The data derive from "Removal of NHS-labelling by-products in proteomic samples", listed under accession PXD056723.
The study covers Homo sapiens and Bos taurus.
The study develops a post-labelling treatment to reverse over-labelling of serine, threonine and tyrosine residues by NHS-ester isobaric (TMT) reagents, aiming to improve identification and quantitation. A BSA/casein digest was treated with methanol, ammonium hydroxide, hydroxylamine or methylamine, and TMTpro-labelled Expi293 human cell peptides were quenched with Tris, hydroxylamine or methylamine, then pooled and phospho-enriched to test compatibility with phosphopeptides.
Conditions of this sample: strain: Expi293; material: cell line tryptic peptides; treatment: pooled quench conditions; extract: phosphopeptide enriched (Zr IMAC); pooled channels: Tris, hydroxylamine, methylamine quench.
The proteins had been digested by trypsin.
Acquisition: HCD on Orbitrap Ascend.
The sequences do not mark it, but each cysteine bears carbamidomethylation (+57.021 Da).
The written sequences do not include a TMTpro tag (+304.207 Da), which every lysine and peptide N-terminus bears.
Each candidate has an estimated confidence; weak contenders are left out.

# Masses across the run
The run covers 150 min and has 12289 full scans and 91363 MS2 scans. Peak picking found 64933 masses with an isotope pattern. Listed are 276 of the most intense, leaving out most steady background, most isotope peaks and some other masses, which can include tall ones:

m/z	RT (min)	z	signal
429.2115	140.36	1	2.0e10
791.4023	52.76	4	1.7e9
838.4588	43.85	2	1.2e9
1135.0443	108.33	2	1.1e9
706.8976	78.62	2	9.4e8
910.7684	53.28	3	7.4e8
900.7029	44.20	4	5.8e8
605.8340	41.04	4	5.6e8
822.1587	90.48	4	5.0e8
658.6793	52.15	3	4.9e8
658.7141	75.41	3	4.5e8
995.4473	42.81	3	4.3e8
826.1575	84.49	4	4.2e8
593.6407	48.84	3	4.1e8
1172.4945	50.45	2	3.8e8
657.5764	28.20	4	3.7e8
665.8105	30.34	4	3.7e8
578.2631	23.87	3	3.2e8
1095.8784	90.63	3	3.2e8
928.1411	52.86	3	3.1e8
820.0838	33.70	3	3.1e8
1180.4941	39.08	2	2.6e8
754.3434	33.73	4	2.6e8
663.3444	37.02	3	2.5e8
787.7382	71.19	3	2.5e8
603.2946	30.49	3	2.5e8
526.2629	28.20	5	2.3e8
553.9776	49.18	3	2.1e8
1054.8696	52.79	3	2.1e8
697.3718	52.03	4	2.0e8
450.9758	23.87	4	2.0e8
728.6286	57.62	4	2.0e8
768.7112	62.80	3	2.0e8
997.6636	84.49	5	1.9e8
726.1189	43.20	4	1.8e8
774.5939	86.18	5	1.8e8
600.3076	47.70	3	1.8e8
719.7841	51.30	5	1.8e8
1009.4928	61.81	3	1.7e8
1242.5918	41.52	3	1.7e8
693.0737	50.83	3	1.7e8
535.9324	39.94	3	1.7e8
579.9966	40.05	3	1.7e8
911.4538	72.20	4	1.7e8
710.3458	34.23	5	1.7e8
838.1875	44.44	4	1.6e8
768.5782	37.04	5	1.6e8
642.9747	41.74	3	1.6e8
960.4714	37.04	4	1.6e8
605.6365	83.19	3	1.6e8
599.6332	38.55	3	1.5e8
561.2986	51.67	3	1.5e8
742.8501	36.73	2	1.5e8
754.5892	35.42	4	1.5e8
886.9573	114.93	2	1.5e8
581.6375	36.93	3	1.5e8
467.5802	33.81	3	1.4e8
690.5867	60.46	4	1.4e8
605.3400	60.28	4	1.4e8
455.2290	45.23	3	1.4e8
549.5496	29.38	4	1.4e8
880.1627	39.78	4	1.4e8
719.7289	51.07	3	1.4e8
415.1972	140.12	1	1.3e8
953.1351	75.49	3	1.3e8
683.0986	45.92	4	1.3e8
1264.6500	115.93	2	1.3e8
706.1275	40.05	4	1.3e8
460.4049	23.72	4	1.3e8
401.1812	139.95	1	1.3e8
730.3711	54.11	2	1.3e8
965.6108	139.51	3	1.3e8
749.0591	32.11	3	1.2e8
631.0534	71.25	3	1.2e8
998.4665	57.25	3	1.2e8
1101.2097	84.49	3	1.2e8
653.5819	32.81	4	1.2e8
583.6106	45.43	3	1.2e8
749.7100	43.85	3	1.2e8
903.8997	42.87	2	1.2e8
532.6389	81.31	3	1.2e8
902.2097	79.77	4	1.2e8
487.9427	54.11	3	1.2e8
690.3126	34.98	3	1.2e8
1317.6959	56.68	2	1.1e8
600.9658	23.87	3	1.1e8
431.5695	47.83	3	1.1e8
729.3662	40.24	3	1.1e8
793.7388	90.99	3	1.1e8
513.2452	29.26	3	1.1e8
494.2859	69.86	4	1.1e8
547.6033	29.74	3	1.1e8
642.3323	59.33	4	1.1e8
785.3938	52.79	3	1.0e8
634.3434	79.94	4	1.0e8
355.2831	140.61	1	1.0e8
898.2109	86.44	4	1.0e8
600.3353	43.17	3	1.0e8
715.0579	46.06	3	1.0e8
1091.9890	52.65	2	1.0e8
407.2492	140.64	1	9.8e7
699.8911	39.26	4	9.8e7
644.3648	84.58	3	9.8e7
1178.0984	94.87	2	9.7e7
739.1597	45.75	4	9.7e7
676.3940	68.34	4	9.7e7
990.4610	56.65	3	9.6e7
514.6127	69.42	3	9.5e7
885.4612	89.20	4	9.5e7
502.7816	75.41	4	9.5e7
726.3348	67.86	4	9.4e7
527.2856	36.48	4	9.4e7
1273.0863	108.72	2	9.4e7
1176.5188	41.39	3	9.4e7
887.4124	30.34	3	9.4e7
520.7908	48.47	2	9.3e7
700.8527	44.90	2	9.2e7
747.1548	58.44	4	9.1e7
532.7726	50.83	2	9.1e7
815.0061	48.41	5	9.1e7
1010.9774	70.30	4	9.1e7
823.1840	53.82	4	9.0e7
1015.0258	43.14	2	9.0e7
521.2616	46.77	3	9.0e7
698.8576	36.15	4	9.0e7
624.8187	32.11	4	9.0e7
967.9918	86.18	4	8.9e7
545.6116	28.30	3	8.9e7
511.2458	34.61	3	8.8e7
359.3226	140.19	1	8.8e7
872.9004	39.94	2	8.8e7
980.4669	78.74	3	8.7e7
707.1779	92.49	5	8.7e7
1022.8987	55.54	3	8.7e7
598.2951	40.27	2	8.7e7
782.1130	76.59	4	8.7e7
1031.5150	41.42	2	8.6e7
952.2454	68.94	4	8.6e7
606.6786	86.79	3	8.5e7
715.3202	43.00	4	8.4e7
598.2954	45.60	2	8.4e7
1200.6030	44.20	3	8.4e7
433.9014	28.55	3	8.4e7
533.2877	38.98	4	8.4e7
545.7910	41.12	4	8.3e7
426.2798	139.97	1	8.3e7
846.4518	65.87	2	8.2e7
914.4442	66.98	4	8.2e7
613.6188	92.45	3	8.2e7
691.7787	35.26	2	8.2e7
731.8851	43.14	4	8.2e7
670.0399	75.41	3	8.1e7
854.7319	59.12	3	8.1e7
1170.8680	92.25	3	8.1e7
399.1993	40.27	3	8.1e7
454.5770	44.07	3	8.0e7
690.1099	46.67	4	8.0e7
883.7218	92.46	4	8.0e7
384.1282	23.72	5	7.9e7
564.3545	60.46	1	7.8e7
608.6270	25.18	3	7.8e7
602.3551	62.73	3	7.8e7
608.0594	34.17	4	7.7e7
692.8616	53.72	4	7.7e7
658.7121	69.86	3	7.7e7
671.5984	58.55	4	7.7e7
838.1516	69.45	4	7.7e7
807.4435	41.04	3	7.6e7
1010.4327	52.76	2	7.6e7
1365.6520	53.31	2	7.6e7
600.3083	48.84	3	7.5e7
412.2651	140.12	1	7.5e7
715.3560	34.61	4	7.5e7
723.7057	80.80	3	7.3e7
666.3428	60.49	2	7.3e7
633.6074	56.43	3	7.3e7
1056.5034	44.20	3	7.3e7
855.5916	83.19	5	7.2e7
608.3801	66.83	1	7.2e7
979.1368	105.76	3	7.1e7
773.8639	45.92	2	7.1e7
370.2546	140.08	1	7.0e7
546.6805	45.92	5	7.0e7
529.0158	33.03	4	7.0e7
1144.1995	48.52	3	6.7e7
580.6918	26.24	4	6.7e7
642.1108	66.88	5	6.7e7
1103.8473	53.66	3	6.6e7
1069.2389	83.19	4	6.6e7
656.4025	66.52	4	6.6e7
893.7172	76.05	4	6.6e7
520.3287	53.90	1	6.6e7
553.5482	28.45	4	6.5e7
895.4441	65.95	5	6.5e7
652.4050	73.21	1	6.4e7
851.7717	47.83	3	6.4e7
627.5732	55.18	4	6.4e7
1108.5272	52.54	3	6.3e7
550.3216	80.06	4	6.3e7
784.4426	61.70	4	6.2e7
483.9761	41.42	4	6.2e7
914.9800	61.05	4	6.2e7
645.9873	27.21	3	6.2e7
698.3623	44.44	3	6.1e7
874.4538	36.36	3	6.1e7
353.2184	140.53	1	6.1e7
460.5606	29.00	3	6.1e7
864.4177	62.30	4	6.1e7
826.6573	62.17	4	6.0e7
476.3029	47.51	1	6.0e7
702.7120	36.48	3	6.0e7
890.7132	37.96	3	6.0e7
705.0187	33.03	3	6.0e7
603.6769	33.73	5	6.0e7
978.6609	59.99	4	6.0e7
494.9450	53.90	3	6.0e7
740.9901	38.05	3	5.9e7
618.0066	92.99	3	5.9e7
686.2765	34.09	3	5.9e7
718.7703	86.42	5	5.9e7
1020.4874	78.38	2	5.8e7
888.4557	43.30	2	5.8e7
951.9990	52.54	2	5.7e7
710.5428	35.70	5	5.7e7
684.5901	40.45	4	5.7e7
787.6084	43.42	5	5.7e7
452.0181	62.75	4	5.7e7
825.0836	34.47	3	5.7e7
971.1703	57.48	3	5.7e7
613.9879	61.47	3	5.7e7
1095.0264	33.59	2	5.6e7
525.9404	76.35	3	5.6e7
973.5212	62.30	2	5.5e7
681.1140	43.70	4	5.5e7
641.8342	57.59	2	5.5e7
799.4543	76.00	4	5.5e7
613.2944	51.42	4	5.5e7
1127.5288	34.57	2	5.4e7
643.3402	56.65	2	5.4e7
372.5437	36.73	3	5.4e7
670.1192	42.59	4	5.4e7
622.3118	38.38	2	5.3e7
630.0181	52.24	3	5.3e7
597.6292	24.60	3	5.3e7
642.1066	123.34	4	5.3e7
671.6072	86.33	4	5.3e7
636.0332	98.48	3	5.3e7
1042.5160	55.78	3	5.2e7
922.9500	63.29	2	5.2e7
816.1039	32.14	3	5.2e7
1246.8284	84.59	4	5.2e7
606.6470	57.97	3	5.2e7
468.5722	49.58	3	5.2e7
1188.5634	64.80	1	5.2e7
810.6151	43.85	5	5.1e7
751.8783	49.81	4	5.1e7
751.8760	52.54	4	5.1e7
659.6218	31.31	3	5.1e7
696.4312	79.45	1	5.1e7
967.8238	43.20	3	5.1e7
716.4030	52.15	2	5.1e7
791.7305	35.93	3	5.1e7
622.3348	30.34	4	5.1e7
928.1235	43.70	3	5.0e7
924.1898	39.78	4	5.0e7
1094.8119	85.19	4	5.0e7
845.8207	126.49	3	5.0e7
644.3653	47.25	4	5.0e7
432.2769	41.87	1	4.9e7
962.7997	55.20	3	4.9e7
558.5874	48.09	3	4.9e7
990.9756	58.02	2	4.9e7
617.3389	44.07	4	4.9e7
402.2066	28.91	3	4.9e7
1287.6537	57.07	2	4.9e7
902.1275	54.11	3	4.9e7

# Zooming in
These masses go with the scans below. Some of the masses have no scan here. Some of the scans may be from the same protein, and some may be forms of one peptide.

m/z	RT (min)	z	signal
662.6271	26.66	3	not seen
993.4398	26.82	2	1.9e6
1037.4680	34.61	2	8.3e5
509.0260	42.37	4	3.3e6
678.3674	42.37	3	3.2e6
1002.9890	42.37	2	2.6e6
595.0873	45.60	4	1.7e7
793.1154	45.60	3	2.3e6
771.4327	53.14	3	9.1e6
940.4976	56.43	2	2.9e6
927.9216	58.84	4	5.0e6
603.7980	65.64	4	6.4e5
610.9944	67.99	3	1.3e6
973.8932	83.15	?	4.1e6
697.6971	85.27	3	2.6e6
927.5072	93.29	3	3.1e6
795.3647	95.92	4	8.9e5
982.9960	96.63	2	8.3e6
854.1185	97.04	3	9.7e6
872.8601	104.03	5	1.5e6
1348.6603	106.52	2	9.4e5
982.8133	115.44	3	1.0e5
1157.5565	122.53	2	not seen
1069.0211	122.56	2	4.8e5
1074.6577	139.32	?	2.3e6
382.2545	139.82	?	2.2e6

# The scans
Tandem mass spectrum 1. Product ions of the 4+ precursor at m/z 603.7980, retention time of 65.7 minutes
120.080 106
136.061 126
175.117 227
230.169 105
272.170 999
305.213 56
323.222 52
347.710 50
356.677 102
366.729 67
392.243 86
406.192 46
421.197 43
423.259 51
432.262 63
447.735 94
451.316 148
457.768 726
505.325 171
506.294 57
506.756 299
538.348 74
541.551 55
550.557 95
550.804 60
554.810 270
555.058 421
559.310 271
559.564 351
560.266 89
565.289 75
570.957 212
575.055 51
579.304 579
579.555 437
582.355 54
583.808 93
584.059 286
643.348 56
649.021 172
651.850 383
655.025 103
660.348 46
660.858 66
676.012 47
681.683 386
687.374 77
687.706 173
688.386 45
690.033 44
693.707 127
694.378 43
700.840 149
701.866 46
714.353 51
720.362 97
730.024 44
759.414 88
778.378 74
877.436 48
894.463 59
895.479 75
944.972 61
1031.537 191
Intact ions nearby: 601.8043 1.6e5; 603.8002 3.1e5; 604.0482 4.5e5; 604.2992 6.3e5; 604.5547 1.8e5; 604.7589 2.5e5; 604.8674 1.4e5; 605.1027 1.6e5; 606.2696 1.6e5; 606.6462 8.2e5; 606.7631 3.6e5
Assigned peaks: y1 at 175.117; y2 at 272.170; intact tag at 305.213; b1 at 392.243; b5 2+ at 423.259; y7-H3PO4 2+ at 447.735; b6-H3PO4 2+ at 457.768; b2 at 505.325; b7-H3PO4 2+ at 506.294; b6 2+ at 506.756; precursor-H3PO4 4+ at 579.304; precursor-H3PO4 4+ isotope at 579.555; b9 2+ at 660.348; y11 2+ at 700.840; b10-H2O 2+ at 701.866; y7-H3PO4 at 894.463
Possible sequences:
#1 SLPSRS[+79.9663]PPITPNWRS[+79.9663]PR, 98%
Protein: Tyrosine-protein phosphatase non-receptor type 3 (PTPN3, P26045)

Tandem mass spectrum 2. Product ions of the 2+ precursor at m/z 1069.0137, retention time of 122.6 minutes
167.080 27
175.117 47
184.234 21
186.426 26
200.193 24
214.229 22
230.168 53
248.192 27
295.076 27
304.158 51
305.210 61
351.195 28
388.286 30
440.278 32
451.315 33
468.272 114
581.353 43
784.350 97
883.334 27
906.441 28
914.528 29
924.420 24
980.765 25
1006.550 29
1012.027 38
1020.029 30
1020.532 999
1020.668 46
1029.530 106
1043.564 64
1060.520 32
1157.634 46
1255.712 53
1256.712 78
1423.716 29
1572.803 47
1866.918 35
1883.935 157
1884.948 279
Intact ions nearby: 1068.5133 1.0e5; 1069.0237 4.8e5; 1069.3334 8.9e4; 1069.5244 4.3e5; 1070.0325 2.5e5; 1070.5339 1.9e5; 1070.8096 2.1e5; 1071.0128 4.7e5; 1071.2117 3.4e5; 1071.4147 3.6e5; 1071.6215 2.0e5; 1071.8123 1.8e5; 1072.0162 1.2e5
Assigned peaks: y1 at 175.117; y2 at 304.158; intact tag at 305.210; a1 at 440.278; b1 at 468.272; b2 at 581.353; y7-H3PO4 at 784.350; b5 at 914.528; precursor-H3PO4 2+ at 1020.029; b6 at 1043.564; b8 at 1255.712; b8 isotope at 1256.712
Possible sequences:
#1 YLGYLEIVPNS[+79.9663]AEER, 85%
Protein: a variant or close relative of Alpha-S1-casein (CSN1S1, P02662, Bos taurus)

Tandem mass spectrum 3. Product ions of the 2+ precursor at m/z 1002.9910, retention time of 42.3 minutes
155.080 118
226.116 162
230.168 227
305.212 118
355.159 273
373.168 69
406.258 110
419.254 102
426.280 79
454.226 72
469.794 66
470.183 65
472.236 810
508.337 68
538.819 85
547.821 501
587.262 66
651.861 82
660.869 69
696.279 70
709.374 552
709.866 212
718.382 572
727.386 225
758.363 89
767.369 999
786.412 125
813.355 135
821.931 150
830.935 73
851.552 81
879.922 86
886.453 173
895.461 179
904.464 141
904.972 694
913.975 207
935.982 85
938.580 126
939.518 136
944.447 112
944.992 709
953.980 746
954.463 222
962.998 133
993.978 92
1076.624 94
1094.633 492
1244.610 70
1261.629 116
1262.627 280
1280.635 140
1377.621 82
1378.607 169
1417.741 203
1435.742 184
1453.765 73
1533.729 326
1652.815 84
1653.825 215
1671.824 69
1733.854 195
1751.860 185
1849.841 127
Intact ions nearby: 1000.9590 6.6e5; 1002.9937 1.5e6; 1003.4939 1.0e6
Assigned peaks: int. PGA at 226.116; intact tag at 305.212; int. PGAE at 355.159; b1 at 419.254; y5-H2O at 454.226; y5 at 472.236; y6 at 587.262; b7-H3PO4 2+ at 660.869; b8-H3PO4 2+ at 718.382; b8-H2O 2+ at 758.363; b8 2+ at 767.369; y8 at 813.355; b11-H3PO4 2+ at 830.935; b2 at 851.552; b11 2+ at 879.922; b12-H3PO4 2+ at 895.461; b3 at 938.580; b12 2+ at 944.447; precursor-H2O 2+ at 993.978; b5-H3PO4 at 1094.633; b8-H3PO4 at 1435.742; b8 at 1533.729
Possible sequences:
#1 NKSSS[+79.9663]PEDPGAEV, 80%
#2 NKSS[+79.9663]SPEDPGAEV, 20%
Protein: U5 small nuclear ribonucleoprotein TSSC4 (TSSC4, Q9Y5U2)

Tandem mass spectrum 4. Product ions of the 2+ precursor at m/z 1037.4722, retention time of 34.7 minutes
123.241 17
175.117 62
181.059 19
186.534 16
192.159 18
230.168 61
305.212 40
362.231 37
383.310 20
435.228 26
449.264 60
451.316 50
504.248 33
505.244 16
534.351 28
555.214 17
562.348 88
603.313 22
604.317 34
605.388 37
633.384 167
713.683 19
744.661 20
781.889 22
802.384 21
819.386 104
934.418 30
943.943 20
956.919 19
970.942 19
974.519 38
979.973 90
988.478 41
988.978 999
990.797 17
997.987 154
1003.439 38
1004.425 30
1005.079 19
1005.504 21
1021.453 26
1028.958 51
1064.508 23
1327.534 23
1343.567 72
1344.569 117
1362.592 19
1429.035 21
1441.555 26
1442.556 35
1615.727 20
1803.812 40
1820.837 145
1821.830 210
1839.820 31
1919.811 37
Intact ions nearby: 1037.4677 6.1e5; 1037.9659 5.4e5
Assigned peaks: y1 at 175.117; intact tag at 305.212; b1 at 362.231; b2 at 449.264; y4 at 504.248; a3 at 534.351; b3 at 562.348; y5 at 603.313; a4 at 605.388; b4 at 633.384; y7 at 819.386; y8 at 934.418; precursor-H3PO4 2+ at 988.478; y9-H3PO4 at 1003.439; precursor-NH3 2+ at 1028.958; y12-H3PO4 at 1343.567; y12-H3PO4 isotope at 1344.569; y12 at 1441.555; y12 isotope at 1442.556
Possible sequences:
#1 GSLAPQDS[+79.9663]DSEVSQNR, 99%
Protein: Tyrosine-protein phosphatase non-receptor type 3 (PTPN3, P26045)

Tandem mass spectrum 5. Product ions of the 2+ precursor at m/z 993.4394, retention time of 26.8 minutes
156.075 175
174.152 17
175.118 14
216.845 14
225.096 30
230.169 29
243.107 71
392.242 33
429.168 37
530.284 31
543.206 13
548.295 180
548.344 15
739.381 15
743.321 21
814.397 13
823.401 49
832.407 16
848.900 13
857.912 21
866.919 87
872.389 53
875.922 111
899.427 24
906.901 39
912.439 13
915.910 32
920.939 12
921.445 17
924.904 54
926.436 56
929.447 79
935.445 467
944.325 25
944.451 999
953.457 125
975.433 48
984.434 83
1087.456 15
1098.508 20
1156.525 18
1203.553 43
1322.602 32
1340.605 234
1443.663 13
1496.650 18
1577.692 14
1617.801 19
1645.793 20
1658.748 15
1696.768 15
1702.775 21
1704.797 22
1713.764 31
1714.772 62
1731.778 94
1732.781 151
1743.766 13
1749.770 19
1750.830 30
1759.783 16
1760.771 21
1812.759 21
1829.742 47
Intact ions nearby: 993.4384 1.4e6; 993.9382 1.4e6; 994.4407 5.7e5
Assigned peaks: y1 at 156.075; y2-H2O at 225.096; y2 at 243.107; b1 at 392.242; y4 at 429.168; y5 at 543.206; b3-H3PO4 at 548.295; b4 at 743.321; b14-H3PO4 2+ at 823.401; b15-H3PO4 2+ at 866.919; b14 2+ at 872.389; b5 at 899.427; b15-H2O 2+ at 906.901; b15 2+ at 915.910; precursor-H3PO4 2+ at 944.451; precursor-H2O 2+ at 984.434; y11 at 1087.456; b8 at 1156.525; y13-H2O at 1322.602; y13 at 1340.605; b11 at 1443.663; y15-H3PO4 at 1496.650; b14-H3PO4 at 1645.793; b14 at 1743.766
Possible sequences:
#1 SSS[+79.9663]PRGEASSLNGESH, 95%
Protein: YY1-associated factor 2 (YAF2, Q8IY57)

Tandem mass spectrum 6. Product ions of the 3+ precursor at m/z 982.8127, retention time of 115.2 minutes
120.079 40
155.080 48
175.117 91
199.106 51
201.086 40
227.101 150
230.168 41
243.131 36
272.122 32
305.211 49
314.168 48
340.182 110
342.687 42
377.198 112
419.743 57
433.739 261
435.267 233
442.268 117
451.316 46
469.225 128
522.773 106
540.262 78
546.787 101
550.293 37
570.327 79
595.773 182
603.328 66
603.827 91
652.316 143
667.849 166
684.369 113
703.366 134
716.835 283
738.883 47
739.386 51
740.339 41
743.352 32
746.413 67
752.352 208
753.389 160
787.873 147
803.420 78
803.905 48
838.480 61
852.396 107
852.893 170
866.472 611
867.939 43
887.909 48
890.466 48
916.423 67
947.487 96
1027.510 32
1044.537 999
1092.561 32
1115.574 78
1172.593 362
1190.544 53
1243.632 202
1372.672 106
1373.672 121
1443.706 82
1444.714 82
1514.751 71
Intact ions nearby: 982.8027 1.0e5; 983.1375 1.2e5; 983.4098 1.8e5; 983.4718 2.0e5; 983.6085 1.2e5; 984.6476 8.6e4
Assigned peaks: imm. F at 120.079; int. PG at 155.080; y1 at 175.117; int. PE-CO at 199.106; int. EA at 201.086; int. PE at 227.101; int. EL at 243.131; int. EAA at 272.122; intact tag at 305.211; int. LEA at 314.168; int. LPE at 340.182; b3 2+ at 342.687; b4-H3PO4 2+ at 377.198; b5-H3PO4 2+ at 433.739; y3 at 435.267; b1 at 442.268; int. PELE at 469.225; y10 2+ at 522.773; int. PELEA at 540.262; b7-H3PO4 2+ at 546.787; y4 at 550.293; b2 at 570.327; b7 2+ at 595.773; b8-H3PO4 2+ at 603.328; b8-H3PO4 2+ isotope at 603.827; b8 2+ at 652.316; b9-H3PO4 2+ at 667.849; b3 at 684.369; b10-H3PO4 2+ at 703.366; b9 2+ at 716.835; b11-H3PO4 2+ at 738.883; b11-H3PO4 2+ isotope at 739.386; b10-H2O 2+ at 743.352; y6 at 746.413; b10 2+ at 752.352; b4-H3PO4 at 753.389; b11 2+ at 787.873; b12 2+ at 852.396; b12 2+ isotope at 852.893; b5-H3PO4 at 866.472; b13 2+ at 887.909; y8 at 890.466; b14 2+ at 916.423; y9 at 947.487; y10-NH3 at 1027.510; y10 at 1044.537; b7-H3PO4 at 1092.561; y11 at 1115.574; y12 at 1172.593; b7 at 1190.544; y13 at 1243.632; y14 at 1372.672; y14 isotope at 1373.672; y15 at 1443.706; y15 isotope at 1444.714; y16 at 1514.751
Possible sequences:
#1 HQNS[+79.9663]LPELEAAEAGAPGSGPVDLFR, 99%
Protein: Leukocyte receptor cluster member 1 (LENG1, Q96BZ8)

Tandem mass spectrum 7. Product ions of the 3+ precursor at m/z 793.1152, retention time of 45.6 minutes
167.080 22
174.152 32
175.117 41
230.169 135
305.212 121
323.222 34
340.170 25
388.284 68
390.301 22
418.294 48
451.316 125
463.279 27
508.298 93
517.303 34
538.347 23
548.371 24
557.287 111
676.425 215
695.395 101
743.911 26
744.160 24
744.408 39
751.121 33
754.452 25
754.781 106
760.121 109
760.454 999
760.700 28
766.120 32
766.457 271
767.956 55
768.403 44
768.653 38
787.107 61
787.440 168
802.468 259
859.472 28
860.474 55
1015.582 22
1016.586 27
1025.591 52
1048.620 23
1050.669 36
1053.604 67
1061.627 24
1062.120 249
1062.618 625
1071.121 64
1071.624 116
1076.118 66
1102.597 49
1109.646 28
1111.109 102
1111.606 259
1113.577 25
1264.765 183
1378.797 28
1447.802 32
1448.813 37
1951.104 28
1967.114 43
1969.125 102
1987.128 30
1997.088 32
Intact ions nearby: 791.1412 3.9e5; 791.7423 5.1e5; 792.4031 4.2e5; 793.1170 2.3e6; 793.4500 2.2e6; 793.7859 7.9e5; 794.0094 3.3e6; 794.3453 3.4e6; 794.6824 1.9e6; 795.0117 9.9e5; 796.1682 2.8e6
Assigned peaks: intact tag at 305.212; a1 at 390.301; b1 at 418.294; y1 at 451.316; y6-H3PO4 2+ at 508.298; y6 2+ at 557.287; y3 at 676.425; precursor-H3PO4 3+ at 760.454; b8 2+ at 767.956; precursor-H2O 3+ at 787.107; precursor-NH3 3+ at 787.440; b9-H3PO4 2+ at 802.468; y6-H3PO4 at 1015.582; y6-H3PO4 isotope at 1016.586; b4 at 1050.669; b6 at 1264.765; b7 at 1378.797
Possible sequences:
#1 LKAEVDNRS[+79.9663]PQK, 99%
Protein: ORC ubiquitin ligase 1 (OBI1, Q5W0B1)

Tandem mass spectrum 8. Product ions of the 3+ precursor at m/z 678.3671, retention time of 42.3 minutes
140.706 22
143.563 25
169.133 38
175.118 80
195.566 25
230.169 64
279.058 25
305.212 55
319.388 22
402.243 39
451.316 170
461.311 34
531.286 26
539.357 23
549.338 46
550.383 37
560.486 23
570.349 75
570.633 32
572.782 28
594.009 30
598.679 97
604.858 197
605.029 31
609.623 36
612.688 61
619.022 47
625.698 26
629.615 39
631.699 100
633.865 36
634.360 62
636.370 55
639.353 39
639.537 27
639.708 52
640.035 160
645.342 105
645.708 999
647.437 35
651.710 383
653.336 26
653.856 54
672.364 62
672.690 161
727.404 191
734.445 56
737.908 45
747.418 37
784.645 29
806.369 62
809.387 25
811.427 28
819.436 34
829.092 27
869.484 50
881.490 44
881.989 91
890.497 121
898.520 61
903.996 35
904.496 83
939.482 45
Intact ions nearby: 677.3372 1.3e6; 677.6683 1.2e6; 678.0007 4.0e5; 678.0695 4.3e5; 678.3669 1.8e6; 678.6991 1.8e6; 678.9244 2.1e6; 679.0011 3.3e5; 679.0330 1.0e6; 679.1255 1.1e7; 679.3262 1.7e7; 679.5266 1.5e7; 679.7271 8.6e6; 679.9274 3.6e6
Assigned peaks: y1 at 175.118; intact tag at 305.212; y4 at 402.243; b1 at 461.311; y5 at 531.286; b8 2+ at 570.349; b9-H3PO4 2+ at 604.858; precursor-H3PO4 3+ at 645.708; precursor-H2O 3+ at 672.364; precursor-NH3 3+ at 672.690; y7 at 727.404; y15-H3PO4 2+ at 737.908
Possible sequences:
#1 RPLAPSGRS[+79.9663]PVEGLGR, 90%
Protein: U5 small nuclear ribonucleoprotein TSSC4 (TSSC4, Q9Y5U2)

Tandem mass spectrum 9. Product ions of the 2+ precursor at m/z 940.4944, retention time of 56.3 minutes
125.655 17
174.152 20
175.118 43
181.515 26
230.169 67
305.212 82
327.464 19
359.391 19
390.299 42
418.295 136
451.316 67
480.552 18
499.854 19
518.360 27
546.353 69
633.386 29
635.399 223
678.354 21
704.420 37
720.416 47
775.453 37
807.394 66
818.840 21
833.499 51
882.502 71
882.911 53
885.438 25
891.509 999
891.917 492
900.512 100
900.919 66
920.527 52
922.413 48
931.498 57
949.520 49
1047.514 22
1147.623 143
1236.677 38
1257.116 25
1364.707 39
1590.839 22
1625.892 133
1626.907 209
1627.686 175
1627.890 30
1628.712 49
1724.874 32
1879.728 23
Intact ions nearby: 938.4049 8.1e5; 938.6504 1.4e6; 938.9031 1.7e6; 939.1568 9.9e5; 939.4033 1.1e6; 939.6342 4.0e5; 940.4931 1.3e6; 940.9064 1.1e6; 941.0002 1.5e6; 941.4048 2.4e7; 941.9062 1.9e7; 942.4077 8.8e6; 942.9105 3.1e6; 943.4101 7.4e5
Assigned peaks: intact tag at 305.212; a1 at 390.299; b1 at 418.295; y1 at 451.316; a2 at 518.360; b2 at 546.353; b3 at 633.386; y3 at 635.399; y4-H3PO4 at 704.420; b4 at 720.416; y5-H3PO4 at 775.453; b5 at 833.499; precursor-H3PO4 2+ at 891.509; b6 at 920.527; precursor-H2O 2+ at 931.498; y7-H3PO4 at 949.520; b9-H3PO4 at 1147.623; y10-H3PO4 at 1236.677
Possible sequences:
#1 IQSSLSSAS[+79.9663]PSK, 98%
Protein: ORC ubiquitin ligase 1 (OBI1, Q5W0B1)

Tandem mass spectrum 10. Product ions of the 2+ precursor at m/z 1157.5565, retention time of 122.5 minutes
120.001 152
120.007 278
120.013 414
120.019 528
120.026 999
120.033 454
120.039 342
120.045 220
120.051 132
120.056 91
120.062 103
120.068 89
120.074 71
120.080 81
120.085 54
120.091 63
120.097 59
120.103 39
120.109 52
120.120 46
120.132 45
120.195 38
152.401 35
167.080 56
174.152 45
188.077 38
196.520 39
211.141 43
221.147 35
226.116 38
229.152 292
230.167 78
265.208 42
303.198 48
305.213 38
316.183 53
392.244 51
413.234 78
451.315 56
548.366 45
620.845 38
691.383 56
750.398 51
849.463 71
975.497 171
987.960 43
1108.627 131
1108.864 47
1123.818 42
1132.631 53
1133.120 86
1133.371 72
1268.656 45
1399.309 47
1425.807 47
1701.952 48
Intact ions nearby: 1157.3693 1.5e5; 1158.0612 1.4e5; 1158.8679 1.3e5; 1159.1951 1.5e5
Assigned peaks: y2-H2O at 211.141; y2 at 229.152; intact tag at 305.213; y3 at 316.183; b1 at 392.244; y4 at 413.234; b5 at 750.398; b6 at 849.463; b8-H3PO4 at 975.497; b11-H3PO4 at 1268.656
Possible sequences:
#1 SPSSSVGS[+79.9663]PPVLYMQPSPL, 90%
Protein: RNA polymerase I-specific transcription initiation factor RRN3 (RRN3, Q9NYV6)

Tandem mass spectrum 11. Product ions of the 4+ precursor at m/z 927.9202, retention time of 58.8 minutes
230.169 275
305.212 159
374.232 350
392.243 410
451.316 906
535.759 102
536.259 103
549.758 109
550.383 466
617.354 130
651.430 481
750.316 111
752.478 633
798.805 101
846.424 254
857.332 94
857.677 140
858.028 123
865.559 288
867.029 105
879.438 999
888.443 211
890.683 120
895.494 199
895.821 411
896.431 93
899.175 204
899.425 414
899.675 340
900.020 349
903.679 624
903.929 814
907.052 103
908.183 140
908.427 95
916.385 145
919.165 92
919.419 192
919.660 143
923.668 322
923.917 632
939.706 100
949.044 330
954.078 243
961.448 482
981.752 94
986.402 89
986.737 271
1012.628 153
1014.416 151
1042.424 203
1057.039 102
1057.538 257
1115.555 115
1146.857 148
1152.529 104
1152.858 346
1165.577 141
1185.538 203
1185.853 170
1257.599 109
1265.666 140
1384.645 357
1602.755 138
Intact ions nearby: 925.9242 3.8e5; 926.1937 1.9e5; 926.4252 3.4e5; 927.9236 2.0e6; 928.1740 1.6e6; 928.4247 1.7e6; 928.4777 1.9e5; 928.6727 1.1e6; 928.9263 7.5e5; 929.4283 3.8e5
Assigned peaks: intact tag at 305.212; b1 at 392.243; y1 at 451.316; b7 2+ at 549.758; y2 at 550.383; b3 at 617.354; y3 at 651.430; y4 at 752.478; b11 2+ at 798.805; b5 at 846.424; y5 at 865.559; precursor-NH3 4+ at 923.668; precursor-NH3 4+ isotope at 923.917; b6 at 961.448; b22 3+ at 986.402; b22 3+ isotope at 986.737; y6 at 1012.628; y15 2+ at 1057.039; b8 at 1185.538
Possible sequences:
#1 SPQNDDHSDT[+79.9663]DSEENRDNQQFLTTVK, 65%
#2 SPQNDDHS[+79.9663]DTDSEENRDNQQFLTTVK, 25%
#3 SPQNDDHSDTDS[+79.9663]EENRDNQQFLTTVK, 5%
Protein: Poly(ADP-ribose) glycohydrolase (PARG, Q86W56)

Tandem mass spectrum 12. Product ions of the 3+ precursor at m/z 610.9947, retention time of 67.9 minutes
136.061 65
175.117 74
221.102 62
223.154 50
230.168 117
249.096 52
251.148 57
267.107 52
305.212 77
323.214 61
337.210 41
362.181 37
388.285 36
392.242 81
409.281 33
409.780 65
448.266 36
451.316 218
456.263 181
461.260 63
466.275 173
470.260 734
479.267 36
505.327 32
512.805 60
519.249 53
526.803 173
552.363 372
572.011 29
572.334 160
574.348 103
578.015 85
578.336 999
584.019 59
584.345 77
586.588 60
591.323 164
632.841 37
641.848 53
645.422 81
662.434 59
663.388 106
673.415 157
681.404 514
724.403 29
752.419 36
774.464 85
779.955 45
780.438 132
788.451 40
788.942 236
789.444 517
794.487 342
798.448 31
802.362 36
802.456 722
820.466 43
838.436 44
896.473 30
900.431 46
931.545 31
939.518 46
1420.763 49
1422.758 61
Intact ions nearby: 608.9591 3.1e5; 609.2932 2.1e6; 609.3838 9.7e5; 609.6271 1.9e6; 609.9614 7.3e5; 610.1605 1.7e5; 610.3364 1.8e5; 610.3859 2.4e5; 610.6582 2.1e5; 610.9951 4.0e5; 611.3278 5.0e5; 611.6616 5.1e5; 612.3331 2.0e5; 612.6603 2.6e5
Assigned peaks: int. HL-CO at 223.154; int. EH-H2O at 249.096; int. HL at 251.148; int. EH at 267.107; intact tag at 305.212; b1 at 392.242; y1 at 451.316; y5 2+ at 466.275; b6-H3PO4 2+ at 470.260; b2 at 505.327; b6 2+ at 519.249; b7-H3PO4 2+ at 526.803; y2 at 552.363; b3-H3PO4 at 574.348; precursor-H3PO4 3+ at 578.336; b8-H3PO4 2+ at 591.323; b9-H3PO4 2+ at 641.848; y3-H2O at 663.388; b4-H3PO4 at 673.415; y3 at 681.404; y4 at 794.487; b5-H3PO4 at 802.456; b5 at 900.431; y5 at 931.545; b6-H3PO4 at 939.518
Possible sequences:
#1 SLS[+79.9663]VEHLETK, 99%
Protein: Tyrosine-protein phosphatase non-receptor type 3 (PTPN3, P26045)

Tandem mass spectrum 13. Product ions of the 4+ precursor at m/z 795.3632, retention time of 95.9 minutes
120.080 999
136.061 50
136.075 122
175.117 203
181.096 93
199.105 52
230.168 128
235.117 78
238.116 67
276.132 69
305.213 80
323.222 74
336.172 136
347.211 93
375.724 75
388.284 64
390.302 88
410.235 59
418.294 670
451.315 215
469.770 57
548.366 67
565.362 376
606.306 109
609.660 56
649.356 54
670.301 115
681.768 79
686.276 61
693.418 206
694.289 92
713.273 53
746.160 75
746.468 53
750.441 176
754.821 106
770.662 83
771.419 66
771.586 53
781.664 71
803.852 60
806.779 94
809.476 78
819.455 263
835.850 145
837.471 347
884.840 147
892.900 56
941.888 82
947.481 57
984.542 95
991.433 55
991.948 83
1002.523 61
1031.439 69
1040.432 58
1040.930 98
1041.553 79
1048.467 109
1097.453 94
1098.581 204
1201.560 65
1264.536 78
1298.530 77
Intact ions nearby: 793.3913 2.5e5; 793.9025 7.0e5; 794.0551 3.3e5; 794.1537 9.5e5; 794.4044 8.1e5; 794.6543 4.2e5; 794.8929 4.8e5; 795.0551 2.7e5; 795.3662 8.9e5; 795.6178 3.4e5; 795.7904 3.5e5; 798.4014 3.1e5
Assigned peaks: imm. F at 120.080; imm. Y at 136.075; y1 at 175.117; int. PT-H2O at 181.096; int. PT at 199.105; int. PH at 235.117; int. FQ at 276.132; intact tag at 305.213; a1 at 390.302; b1 at 418.294; b2 at 565.362; y5-CH4SO at 606.306; y5 at 670.301; y10 2+ at 681.768; b3 at 693.418; b4 at 750.441; a5 at 809.476; b5-H2O at 819.455; y13-H3PO4 2+ at 835.850; b5 at 837.471; y13 2+ at 884.840; b6 at 984.542; y16 2+ at 1040.432; y16 2+ isotope at 1040.930; b7 at 1041.553; y18-H3PO4 2+ at 1048.467; y18 2+ at 1097.453; b8 at 1098.581; y22-NH3 2+ at 1298.530
Possible sequences:
#1 IFQGSFGGPTLYENPHYQS[+79.9663]PNM[+15.9949]HR via the M+1 peak, 98%
Protein: Ribosome biogenesis protein BRX1 homolog (BRIX1, Q8TDN6)

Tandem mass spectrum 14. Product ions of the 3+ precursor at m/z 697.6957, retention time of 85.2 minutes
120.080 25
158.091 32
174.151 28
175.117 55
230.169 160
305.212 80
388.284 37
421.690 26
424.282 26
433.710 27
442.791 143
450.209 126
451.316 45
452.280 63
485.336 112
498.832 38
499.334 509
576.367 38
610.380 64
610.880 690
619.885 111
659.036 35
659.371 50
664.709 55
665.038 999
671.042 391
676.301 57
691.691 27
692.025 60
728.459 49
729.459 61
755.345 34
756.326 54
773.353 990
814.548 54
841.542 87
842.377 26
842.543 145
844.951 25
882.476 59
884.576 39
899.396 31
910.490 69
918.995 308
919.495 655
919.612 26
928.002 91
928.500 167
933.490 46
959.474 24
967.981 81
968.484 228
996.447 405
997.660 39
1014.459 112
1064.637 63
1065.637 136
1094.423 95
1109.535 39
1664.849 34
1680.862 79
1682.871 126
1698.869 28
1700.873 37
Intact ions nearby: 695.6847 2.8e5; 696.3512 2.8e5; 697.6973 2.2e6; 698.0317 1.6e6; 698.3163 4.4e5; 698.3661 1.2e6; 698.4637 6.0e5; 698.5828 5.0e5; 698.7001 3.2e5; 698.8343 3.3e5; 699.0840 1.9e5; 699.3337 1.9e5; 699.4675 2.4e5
Assigned peaks: imm. F at 120.080; y1-NH3 at 158.091; y1 at 175.117; intact tag at 305.212; y8-H3PO4 2+ at 421.690; a1 at 424.282; b2 2+ at 442.791; y4 at 450.209; b1 at 452.280; b3 2+ at 499.334; b5 2+ at 576.367; b6-H3PO4 2+ at 610.880; precursor-H3PO4 3+ at 665.038; y6 at 676.301; precursor-H2O 3+ at 691.691; precursor-NH3 3+ at 692.025; y7-H2O at 755.345; y7-NH3 at 756.326; y7 at 773.353; y8-H3PO4 at 842.377; b2 at 884.576; y9-H3PO4 at 899.396; y10-H3PO4 at 996.447; b3 at 997.660; y10 at 1094.423; y11-H3PO4 at 1109.535
Possible sequences:
#1 FKIPGS[+79.9663]PPESMGR, 99%
Protein: Rab GDP dissociation inhibitor beta (GDI2, P50395)

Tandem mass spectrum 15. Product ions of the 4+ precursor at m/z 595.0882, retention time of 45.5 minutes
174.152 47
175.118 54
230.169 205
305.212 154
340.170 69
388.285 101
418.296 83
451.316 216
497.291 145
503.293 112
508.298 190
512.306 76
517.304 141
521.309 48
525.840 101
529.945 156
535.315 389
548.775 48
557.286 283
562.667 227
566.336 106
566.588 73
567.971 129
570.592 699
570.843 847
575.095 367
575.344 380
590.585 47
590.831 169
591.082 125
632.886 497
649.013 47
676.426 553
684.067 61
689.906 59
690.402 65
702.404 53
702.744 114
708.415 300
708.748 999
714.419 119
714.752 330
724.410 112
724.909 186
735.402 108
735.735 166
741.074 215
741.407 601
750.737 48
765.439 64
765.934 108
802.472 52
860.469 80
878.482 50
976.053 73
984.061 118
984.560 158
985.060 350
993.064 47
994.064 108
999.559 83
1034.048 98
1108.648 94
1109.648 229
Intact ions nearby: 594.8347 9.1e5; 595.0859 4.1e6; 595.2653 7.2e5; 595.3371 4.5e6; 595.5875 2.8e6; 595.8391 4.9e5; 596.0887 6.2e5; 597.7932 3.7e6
Same neutral mass as scan 7, at another charge and at about the same time. Recurring here: scan 7's b1, y1, y3 and y6 2+.
Assigned peaks: intact tag at 305.212; b1 at 418.296; y1 at 451.316; y6-H3PO4 2+ at 508.298; b8 3+ at 512.306; b4 2+ at 525.840; y6-NH3 2+ at 548.775; y6 2+ at 557.286; b9 3+ at 567.971; precursor-H3PO4 4+ at 570.592; precursor-H3PO4 4+ isotope at 570.843; precursor-H2O 4+ at 590.585; precursor-NH3 4+ at 590.831; precursor-NH3 4+ isotope at 591.082; b6 2+ at 632.886; y3 at 676.426; b7 2+ at 689.906; b7 2+ isotope at 690.402; b9-H3PO4 2+ at 802.472
Possible sequences:
#1 LKAEVDNRS[+79.9663]PQK, 99%
Protein: ORC ubiquitin ligase 1 (OBI1, Q5W0B1)

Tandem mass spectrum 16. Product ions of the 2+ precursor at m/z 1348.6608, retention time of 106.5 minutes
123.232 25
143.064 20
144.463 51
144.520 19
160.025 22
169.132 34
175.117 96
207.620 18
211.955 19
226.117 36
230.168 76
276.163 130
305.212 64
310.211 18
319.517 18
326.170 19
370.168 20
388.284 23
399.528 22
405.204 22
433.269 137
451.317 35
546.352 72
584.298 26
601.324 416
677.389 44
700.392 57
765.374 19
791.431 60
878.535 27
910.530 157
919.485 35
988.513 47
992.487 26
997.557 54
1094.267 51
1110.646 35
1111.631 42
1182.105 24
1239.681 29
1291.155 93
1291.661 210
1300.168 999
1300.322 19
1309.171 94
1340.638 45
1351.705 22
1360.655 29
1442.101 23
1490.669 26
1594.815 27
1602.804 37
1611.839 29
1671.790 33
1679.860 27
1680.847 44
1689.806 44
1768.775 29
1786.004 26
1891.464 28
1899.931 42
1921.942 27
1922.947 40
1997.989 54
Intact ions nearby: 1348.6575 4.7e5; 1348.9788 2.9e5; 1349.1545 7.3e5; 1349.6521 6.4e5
Assigned peaks: y1 at 175.117; y2 at 276.163; intact tag at 305.212; int. PLV at 310.211; int. PVE at 326.170; y3 at 405.204; b1 at 433.269; b2 at 546.352; y5-NH3 at 584.298; y5 at 601.324; b3 at 677.389; y6 at 700.392; b4 at 791.431; y8 at 910.530; b5 at 919.485; b6-H3PO4 at 988.513; y9 at 997.557; y10 at 1110.646; y11 at 1239.681; y12-NH3 at 1351.705; b12-H2O at 1768.775; y17-H3PO4 at 1921.942; y17-H3PO4 isotope at 1922.947
Possible sequences:
#1 QLMNQS[+79.9663]QNEELSPLVPVETR, 99%
Protein: Centrosomal protein of 97 kDa (CEP97, Q8IW35)

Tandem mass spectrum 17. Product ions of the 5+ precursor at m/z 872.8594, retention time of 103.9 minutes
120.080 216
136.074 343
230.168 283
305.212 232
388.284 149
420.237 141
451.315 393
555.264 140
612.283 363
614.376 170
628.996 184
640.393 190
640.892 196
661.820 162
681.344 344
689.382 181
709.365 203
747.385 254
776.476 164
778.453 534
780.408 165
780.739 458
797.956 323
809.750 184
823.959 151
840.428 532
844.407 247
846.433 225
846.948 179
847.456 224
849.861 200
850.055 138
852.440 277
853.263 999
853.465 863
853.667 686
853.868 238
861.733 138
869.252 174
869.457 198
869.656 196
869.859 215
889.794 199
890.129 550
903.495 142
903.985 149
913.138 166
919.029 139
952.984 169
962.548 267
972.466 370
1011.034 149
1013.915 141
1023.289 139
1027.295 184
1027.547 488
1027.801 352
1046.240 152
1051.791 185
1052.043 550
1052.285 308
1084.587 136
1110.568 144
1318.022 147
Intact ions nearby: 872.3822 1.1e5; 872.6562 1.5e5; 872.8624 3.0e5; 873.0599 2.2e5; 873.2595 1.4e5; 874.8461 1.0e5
Assigned peaks: imm. F at 120.080; imm. Y at 136.074; intact tag at 305.212; b1 at 420.237; y1 at 451.315; b6 2+ at 555.264; b7 2+ at 612.283; y6-H3PO4 2+ at 640.393; y6-H3PO4 2+ isotope at 640.892; b8 2+ at 661.820; b3 at 681.344; y6 2+ at 689.382; b12 3+ at 709.365; b13 3+ at 747.385; y4 at 778.453; b14 3+ at 780.408; b14 3+ isotope at 780.739; y9-H3PO4 2+ at 797.956; b4 at 844.407; y9 2+ at 846.948; y9 2+ isotope at 847.456; precursor-NH3 5+ at 869.252; precursor-NH3 5+ isotope at 869.457; precursor-NH3 5+ 2nd isotope at 869.656; precursor-NH3 5+ 3rd isotope at 869.859; b17 3+ at 889.794; b17 3+ isotope at 890.129; y10 2+ at 903.495; b5 at 972.466; y12 2+ at 1011.034; y19 3+ at 1046.240; y13-NH3 2+ at 1052.043
Possible sequences:
#1 DNFYQHNVEKLENVSQLSLDKS[+79.9663]PTEK via the M+1 peak, 85%
#2 DNFYQHNVEKLEN[+0.9840]VSQLSLDKS[+79.9663]PTEK, 10%
Protein: Poly(ADP-ribose) glycohydrolase (PARG, Q86W56)

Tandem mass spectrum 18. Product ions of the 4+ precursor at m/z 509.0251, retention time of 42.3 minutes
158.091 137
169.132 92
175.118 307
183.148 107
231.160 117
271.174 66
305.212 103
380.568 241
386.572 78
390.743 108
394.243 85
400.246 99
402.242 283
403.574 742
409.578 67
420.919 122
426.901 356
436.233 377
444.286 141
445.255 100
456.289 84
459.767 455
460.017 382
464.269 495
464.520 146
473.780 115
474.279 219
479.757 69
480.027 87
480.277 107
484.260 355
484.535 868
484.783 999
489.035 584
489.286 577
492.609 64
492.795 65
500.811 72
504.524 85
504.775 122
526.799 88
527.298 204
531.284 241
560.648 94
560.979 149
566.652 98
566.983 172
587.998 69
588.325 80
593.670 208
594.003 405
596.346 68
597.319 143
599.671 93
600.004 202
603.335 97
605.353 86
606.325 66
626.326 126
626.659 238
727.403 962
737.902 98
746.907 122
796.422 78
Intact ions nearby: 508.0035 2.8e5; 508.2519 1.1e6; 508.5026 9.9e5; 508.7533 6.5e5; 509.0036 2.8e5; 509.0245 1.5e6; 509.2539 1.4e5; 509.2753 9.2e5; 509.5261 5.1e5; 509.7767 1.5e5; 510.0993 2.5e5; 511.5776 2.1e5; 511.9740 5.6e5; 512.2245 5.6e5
The same neutral mass as scan 8, at another charge and at about the same time. Recurring here: scan 8's y1, y4, y5 and y7.
Assigned peaks: y1-NH3 at 158.091; y1 at 175.118; b1 2+ at 231.160; b2-NH3 2+ at 271.174; intact tag at 305.212; b8 3+ at 380.568; y4 at 402.242; b9 3+ at 436.233; precursor-H3PO4 4+ at 484.535; precursor-H3PO4 4+ isotope at 484.783; precursor-H2O 4+ at 504.524; precursor-H2O 4+ isotope at 504.775; y5 at 531.284; y12-H3PO4 2+ at 597.319; y7 at 727.403; y15-H3PO4 2+ at 737.902; y8-H3PO4 at 796.422
Possible sequences:
#1 RPLAPSGRS[+79.9663]PVEGLGR, 75%
#2 RPLAPS[+79.9663]GRSPVEGLGR, 15%
Protein: U5 small nuclear ribonucleoprotein TSSC4 (TSSC4, Q9Y5U2)

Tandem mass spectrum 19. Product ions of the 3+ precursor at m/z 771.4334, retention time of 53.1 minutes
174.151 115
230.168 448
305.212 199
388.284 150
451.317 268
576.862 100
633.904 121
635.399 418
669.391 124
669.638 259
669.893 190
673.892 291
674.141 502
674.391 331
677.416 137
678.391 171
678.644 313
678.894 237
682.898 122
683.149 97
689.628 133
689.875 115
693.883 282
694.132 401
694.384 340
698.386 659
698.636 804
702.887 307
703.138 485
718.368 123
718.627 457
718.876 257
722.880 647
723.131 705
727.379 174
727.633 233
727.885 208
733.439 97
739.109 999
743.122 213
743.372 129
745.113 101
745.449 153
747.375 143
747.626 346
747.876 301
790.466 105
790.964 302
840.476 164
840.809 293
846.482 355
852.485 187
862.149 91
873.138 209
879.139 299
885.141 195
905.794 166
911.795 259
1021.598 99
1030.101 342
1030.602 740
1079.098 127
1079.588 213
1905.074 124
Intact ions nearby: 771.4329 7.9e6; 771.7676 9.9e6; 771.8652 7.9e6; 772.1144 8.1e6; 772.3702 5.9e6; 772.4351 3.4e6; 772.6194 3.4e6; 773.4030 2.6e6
Assigned peaks: intact tag at 305.212; y1 at 451.317; b5 2+ at 576.862; y3 at 635.399; b10-H3PO4 2+ at 790.466
Possible sequences:
#1 KIQSSLSSAS[+79.9663]PSK, 55%
#2 KIQSSLSS[+79.9663]ASPSK, 20%
#3 KIQSSLS[+79.9663]SASPSK, 15%
Protein: ORC ubiquitin ligase 1 (OBI1, Q5W0B1)

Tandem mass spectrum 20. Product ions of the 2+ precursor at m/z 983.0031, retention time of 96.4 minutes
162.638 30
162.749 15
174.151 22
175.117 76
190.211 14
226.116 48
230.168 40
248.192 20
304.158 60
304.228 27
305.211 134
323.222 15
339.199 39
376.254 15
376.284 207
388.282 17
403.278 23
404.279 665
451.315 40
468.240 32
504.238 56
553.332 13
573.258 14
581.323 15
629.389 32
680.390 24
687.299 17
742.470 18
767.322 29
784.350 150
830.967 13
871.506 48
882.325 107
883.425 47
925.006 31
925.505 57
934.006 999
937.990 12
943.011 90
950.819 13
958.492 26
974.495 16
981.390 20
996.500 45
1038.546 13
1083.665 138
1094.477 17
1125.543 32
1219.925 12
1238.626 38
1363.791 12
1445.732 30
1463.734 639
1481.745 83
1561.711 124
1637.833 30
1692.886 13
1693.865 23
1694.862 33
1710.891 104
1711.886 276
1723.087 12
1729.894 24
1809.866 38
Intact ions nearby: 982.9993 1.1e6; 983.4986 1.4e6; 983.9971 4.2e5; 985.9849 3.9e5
Assigned peaks: y1 at 175.117; int. PQ at 226.116; y2 at 304.158; intact tag at 305.211; int. PQL at 339.199; a1 at 376.284; b1 at 404.279; int. PQLE at 468.240; y4 at 504.238; y5-H3PO4 at 573.258; int. PQLEI at 581.323; b3 at 629.389; int. PQLEIV at 680.390; y6-H3PO4 at 687.299; b4 at 742.470; y7-H3PO4 at 784.350; b5 at 871.506; y7 at 882.325; y8-H3PO4 at 883.425; precursor-H3PO4 2+ at 934.006; y8 at 981.390; y9-H3PO4 at 996.500; b7 at 1083.665; y9 at 1094.477; y10-H3PO4 at 1125.543; y11-H3PO4 at 1238.626; y13-H3PO4 at 1463.734; y13 at 1561.711; b13-H3PO4 at 1692.886
Possible sequences:
#1 VPQLEIVPNS[+79.9663]AEER, 99%
Protein: Alpha-S1-casein (CSN1S1, P02662, Bos taurus)

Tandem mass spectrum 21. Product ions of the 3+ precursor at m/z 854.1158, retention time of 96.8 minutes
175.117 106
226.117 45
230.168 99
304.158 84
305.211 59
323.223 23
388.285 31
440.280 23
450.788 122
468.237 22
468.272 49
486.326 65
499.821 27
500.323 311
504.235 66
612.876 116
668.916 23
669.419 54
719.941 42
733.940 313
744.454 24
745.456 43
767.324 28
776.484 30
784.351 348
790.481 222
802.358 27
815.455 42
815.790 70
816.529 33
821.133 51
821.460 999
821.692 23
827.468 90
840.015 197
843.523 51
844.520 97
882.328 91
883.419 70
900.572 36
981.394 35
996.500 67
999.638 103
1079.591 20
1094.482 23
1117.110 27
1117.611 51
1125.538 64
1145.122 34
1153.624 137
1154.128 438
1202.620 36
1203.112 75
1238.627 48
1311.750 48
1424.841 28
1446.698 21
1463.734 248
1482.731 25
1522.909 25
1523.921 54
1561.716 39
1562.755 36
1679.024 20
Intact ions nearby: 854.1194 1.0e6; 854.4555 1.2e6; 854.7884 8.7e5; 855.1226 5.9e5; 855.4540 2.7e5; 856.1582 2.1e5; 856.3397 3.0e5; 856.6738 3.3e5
Relative to scan 20, this peptide measures about 595.33 Da heavier. Recurring here: that scan's y1, y2, y4, y7, y8, y9 and y13. Moved by the same mass: that scan's b7 to 1679.024 (b9 here).
Assigned peaks: y1 at 175.117; int. PQ at 226.117; y2 at 304.158; intact tag at 305.211; a1 at 440.280; b2 2+ at 450.788; b1 at 468.272; b3 2+ at 500.323; y4 at 504.235; b5 2+ at 612.876; b6 2+ at 669.419; b7 2+ at 733.940; y7-H3PO4 at 784.351; b8 2+ at 790.481; precursor-H3PO4 3+ at 821.460; b9 2+ at 840.015; y7 at 882.328; y8-H3PO4 at 883.419; b2 at 900.572; y8 at 981.394; y9-H3PO4 at 996.500; b3 at 999.638; y9 at 1094.482; y10-H3PO4 at 1125.538; y11-H3PO4 at 1238.627; y13-H3PO4 at 1463.734; y13 at 1561.716; b9 at 1679.024
Possible sequences:
#1 YKVPQLEIVPNS[+79.9663]AEER, 99%
Protein: Alpha-S1-casein (CSN1S1, P02662, Bos taurus)

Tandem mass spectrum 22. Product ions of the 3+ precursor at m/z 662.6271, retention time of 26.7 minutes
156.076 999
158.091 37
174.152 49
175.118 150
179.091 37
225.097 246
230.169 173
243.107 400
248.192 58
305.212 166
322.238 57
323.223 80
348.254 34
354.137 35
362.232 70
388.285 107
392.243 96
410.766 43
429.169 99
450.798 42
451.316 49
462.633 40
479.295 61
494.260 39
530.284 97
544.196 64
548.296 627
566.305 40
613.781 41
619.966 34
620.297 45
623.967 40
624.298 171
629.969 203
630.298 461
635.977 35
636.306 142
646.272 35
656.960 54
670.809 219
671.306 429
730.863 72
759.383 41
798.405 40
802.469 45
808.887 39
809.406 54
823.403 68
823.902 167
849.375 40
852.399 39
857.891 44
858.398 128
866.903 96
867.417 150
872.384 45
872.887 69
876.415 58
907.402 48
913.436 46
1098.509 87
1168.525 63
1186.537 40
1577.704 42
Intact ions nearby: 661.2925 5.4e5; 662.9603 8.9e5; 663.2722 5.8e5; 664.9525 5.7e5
The same neutral mass as scan 5, in a different charge state and at about the same time. Shared peaks include scan 5's b1, b14 2+, y1, y2 and y4.
Assigned peaks: y1 at 156.076; y2-H2O at 225.097; y2 at 243.107; intact tag at 305.212; y3-H2O at 354.137; b1 at 392.243; y4 at 429.169; b7-H3PO4 2+ at 494.260; b3-H3PO4 at 548.296; precursor-H3PO4 3+ at 629.969; b3 at 646.272; precursor-NH3 3+ at 656.960; y13 2+ at 670.809; b14-H3PO4 2+ at 823.403; b14 2+ at 872.384; b14 2+ isotope at 872.887
Possible sequences:
#1 SSS[+79.9663]PRGEASSLNGESH, 85%
#2 SS[+79.9663]SPRGEASSLNGESH, 5%
Protein: YY1-associated factor 2 (YAF2, Q8IY57)

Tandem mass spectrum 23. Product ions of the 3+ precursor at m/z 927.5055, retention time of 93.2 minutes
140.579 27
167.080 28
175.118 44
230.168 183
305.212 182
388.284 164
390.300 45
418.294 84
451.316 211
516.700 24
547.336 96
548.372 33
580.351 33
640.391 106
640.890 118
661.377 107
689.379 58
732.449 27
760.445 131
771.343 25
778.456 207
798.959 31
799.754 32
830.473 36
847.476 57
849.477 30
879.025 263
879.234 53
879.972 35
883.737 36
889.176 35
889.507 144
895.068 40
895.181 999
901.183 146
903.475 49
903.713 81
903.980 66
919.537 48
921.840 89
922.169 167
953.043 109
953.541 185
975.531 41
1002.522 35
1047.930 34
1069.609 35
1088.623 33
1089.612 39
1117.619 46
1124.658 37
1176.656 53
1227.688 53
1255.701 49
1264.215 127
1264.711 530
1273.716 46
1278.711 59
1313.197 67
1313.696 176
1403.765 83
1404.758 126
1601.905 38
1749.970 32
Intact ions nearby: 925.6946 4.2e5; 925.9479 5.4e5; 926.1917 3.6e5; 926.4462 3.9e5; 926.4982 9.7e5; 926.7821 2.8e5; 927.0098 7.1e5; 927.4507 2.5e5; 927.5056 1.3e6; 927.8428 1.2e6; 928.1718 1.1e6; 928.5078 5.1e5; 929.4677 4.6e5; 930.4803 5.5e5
Assigned peaks: intact tag at 305.212; a1 at 390.300; b1 at 418.294; y1 at 451.316; b2 at 547.336; y2 at 580.351; y6-H3PO4 2+ at 640.391; y6-H3PO4 2+ isotope at 640.890; b3 at 661.377; y6 2+ at 689.379; a4 at 732.449; b4 at 760.445; y4 at 778.456; b5 at 847.476; b12-H3PO4 2+ at 953.043; b12-H3PO4 2+ isotope at 953.541; b6 at 975.531; y12-NH3 2+ at 1002.522; b7 at 1088.623; b10 at 1403.765; b10 isotope at 1404.758
Possible sequences:
#1 LENVSQLSLDKS[+79.9663]PTEK, 99%
Protein: Poly(ADP-ribose) glycohydrolase (PARG, Q86W56)

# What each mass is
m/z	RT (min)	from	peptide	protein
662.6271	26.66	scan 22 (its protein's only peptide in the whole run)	SSS[+79.9663]PRGEASSLNGESH (site uncertain)	YAF2 (rests on one peptide)
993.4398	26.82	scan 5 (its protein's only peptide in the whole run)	SSS[+79.9663]PRGEASSLNGESH	YAF2 (rests on one peptide)
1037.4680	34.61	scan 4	GSLAPQDS[+79.9663]DSEVSQNR	PTPN3
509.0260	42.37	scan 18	RPLAPSGRS[+79.9663]PVEGLGR (site uncertain)	TSSC4
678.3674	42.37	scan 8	RPLAPSGRS[+79.9663]PVEGLGR	TSSC4
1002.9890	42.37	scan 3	NKSSS[+79.9663]PEDPGAEV (site uncertain)	TSSC4
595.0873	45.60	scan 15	LKAEVDNRS[+79.9663]PQK	OBI1
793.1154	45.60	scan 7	LKAEVDNRS[+79.9663]PQK	OBI1
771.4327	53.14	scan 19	KIQSSLSSAS[+79.9663]PSK (site uncertain)	OBI1
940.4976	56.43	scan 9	IQSSLSSAS[+79.9663]PSK	OBI1
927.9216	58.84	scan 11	SPQNDDHSDT[+79.9663]DSEENRDNQQFLTTVK (site uncertain)	PARG
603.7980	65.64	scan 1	SLPSRS[+79.9663]PPITPNWRS[+79.9663]PR	PTPN3
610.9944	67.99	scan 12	SLS[+79.9663]VEHLETK	PTPN3
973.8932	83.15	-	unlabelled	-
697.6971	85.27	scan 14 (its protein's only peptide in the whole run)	FKIPGS[+79.9663]PPESMGR	GDI2 (rests on one peptide)
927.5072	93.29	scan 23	LENVSQLSLDKS[+79.9663]PTEK	PARG
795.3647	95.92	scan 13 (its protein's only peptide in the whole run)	IFQGSFGGPTLYENPHYQS[+79.9663]PNM[+15.9949]HR via the M+1 peak	BRIX1 (rests on one peptide)
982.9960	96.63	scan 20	VPQLEIVPNS[+79.9663]AEER	CSN1S1
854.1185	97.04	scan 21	YKVPQLEIVPNS[+79.9663]AEER	CSN1S1
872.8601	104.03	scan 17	DNFYQHNVEKLENVSQLSLDKS[+79.9663]PTEK via the M+1 peak	PARG
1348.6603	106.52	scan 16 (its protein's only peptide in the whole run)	QLMNQS[+79.9663]QNEELSPLVPVETR	CEP97 (rests on one peptide)
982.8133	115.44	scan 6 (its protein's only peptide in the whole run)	HQNS[+79.9663]LPELEAAEAGAPGSGPVDLFR	LENG1 (rests on one peptide)
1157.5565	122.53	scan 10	SPSSSVGS[+79.9663]PPVLYMQPSPL	RRN3
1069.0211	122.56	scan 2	YLGYLEIVPNS[+79.9663]AEER	a variant or close relative of CSN1S1
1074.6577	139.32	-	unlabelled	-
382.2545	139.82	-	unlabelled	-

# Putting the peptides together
- Scans 1, 4 and 12: 3 peptides of Tyrosine-protein phosphatase non-receptor type 3 (PTPN3, P26045). These scans cover residues 357-383 and 418-433 of its 913 residues.
- Scans 2, 20 and 21: 3 peptides of Alpha-S1-casein (CSN1S1, P02662, Bos taurus) or of its close relatives.
- Scans 3, 8 and 18: 2 peptides of U5 small nuclear ribonucleoprotein TSSC4 (TSSC4, Q9Y5U2). These scans cover residues 124-139 and 317-329 of its 329 residues.
- Scans 7, 9, 15 and 19: 3 peptides of ORC ubiquitin ligase 1 (OBI1, Q5W0B1). These scans cover residues 202-213 and 710-722 of its 726 residues.
- Scans 11, 17 and 23: 3 peptides of Poly(ADP-ribose) glycohydrolase (PARG, Q86W56). These scans cover residues 116-141 and 190-215 of its 976 residues.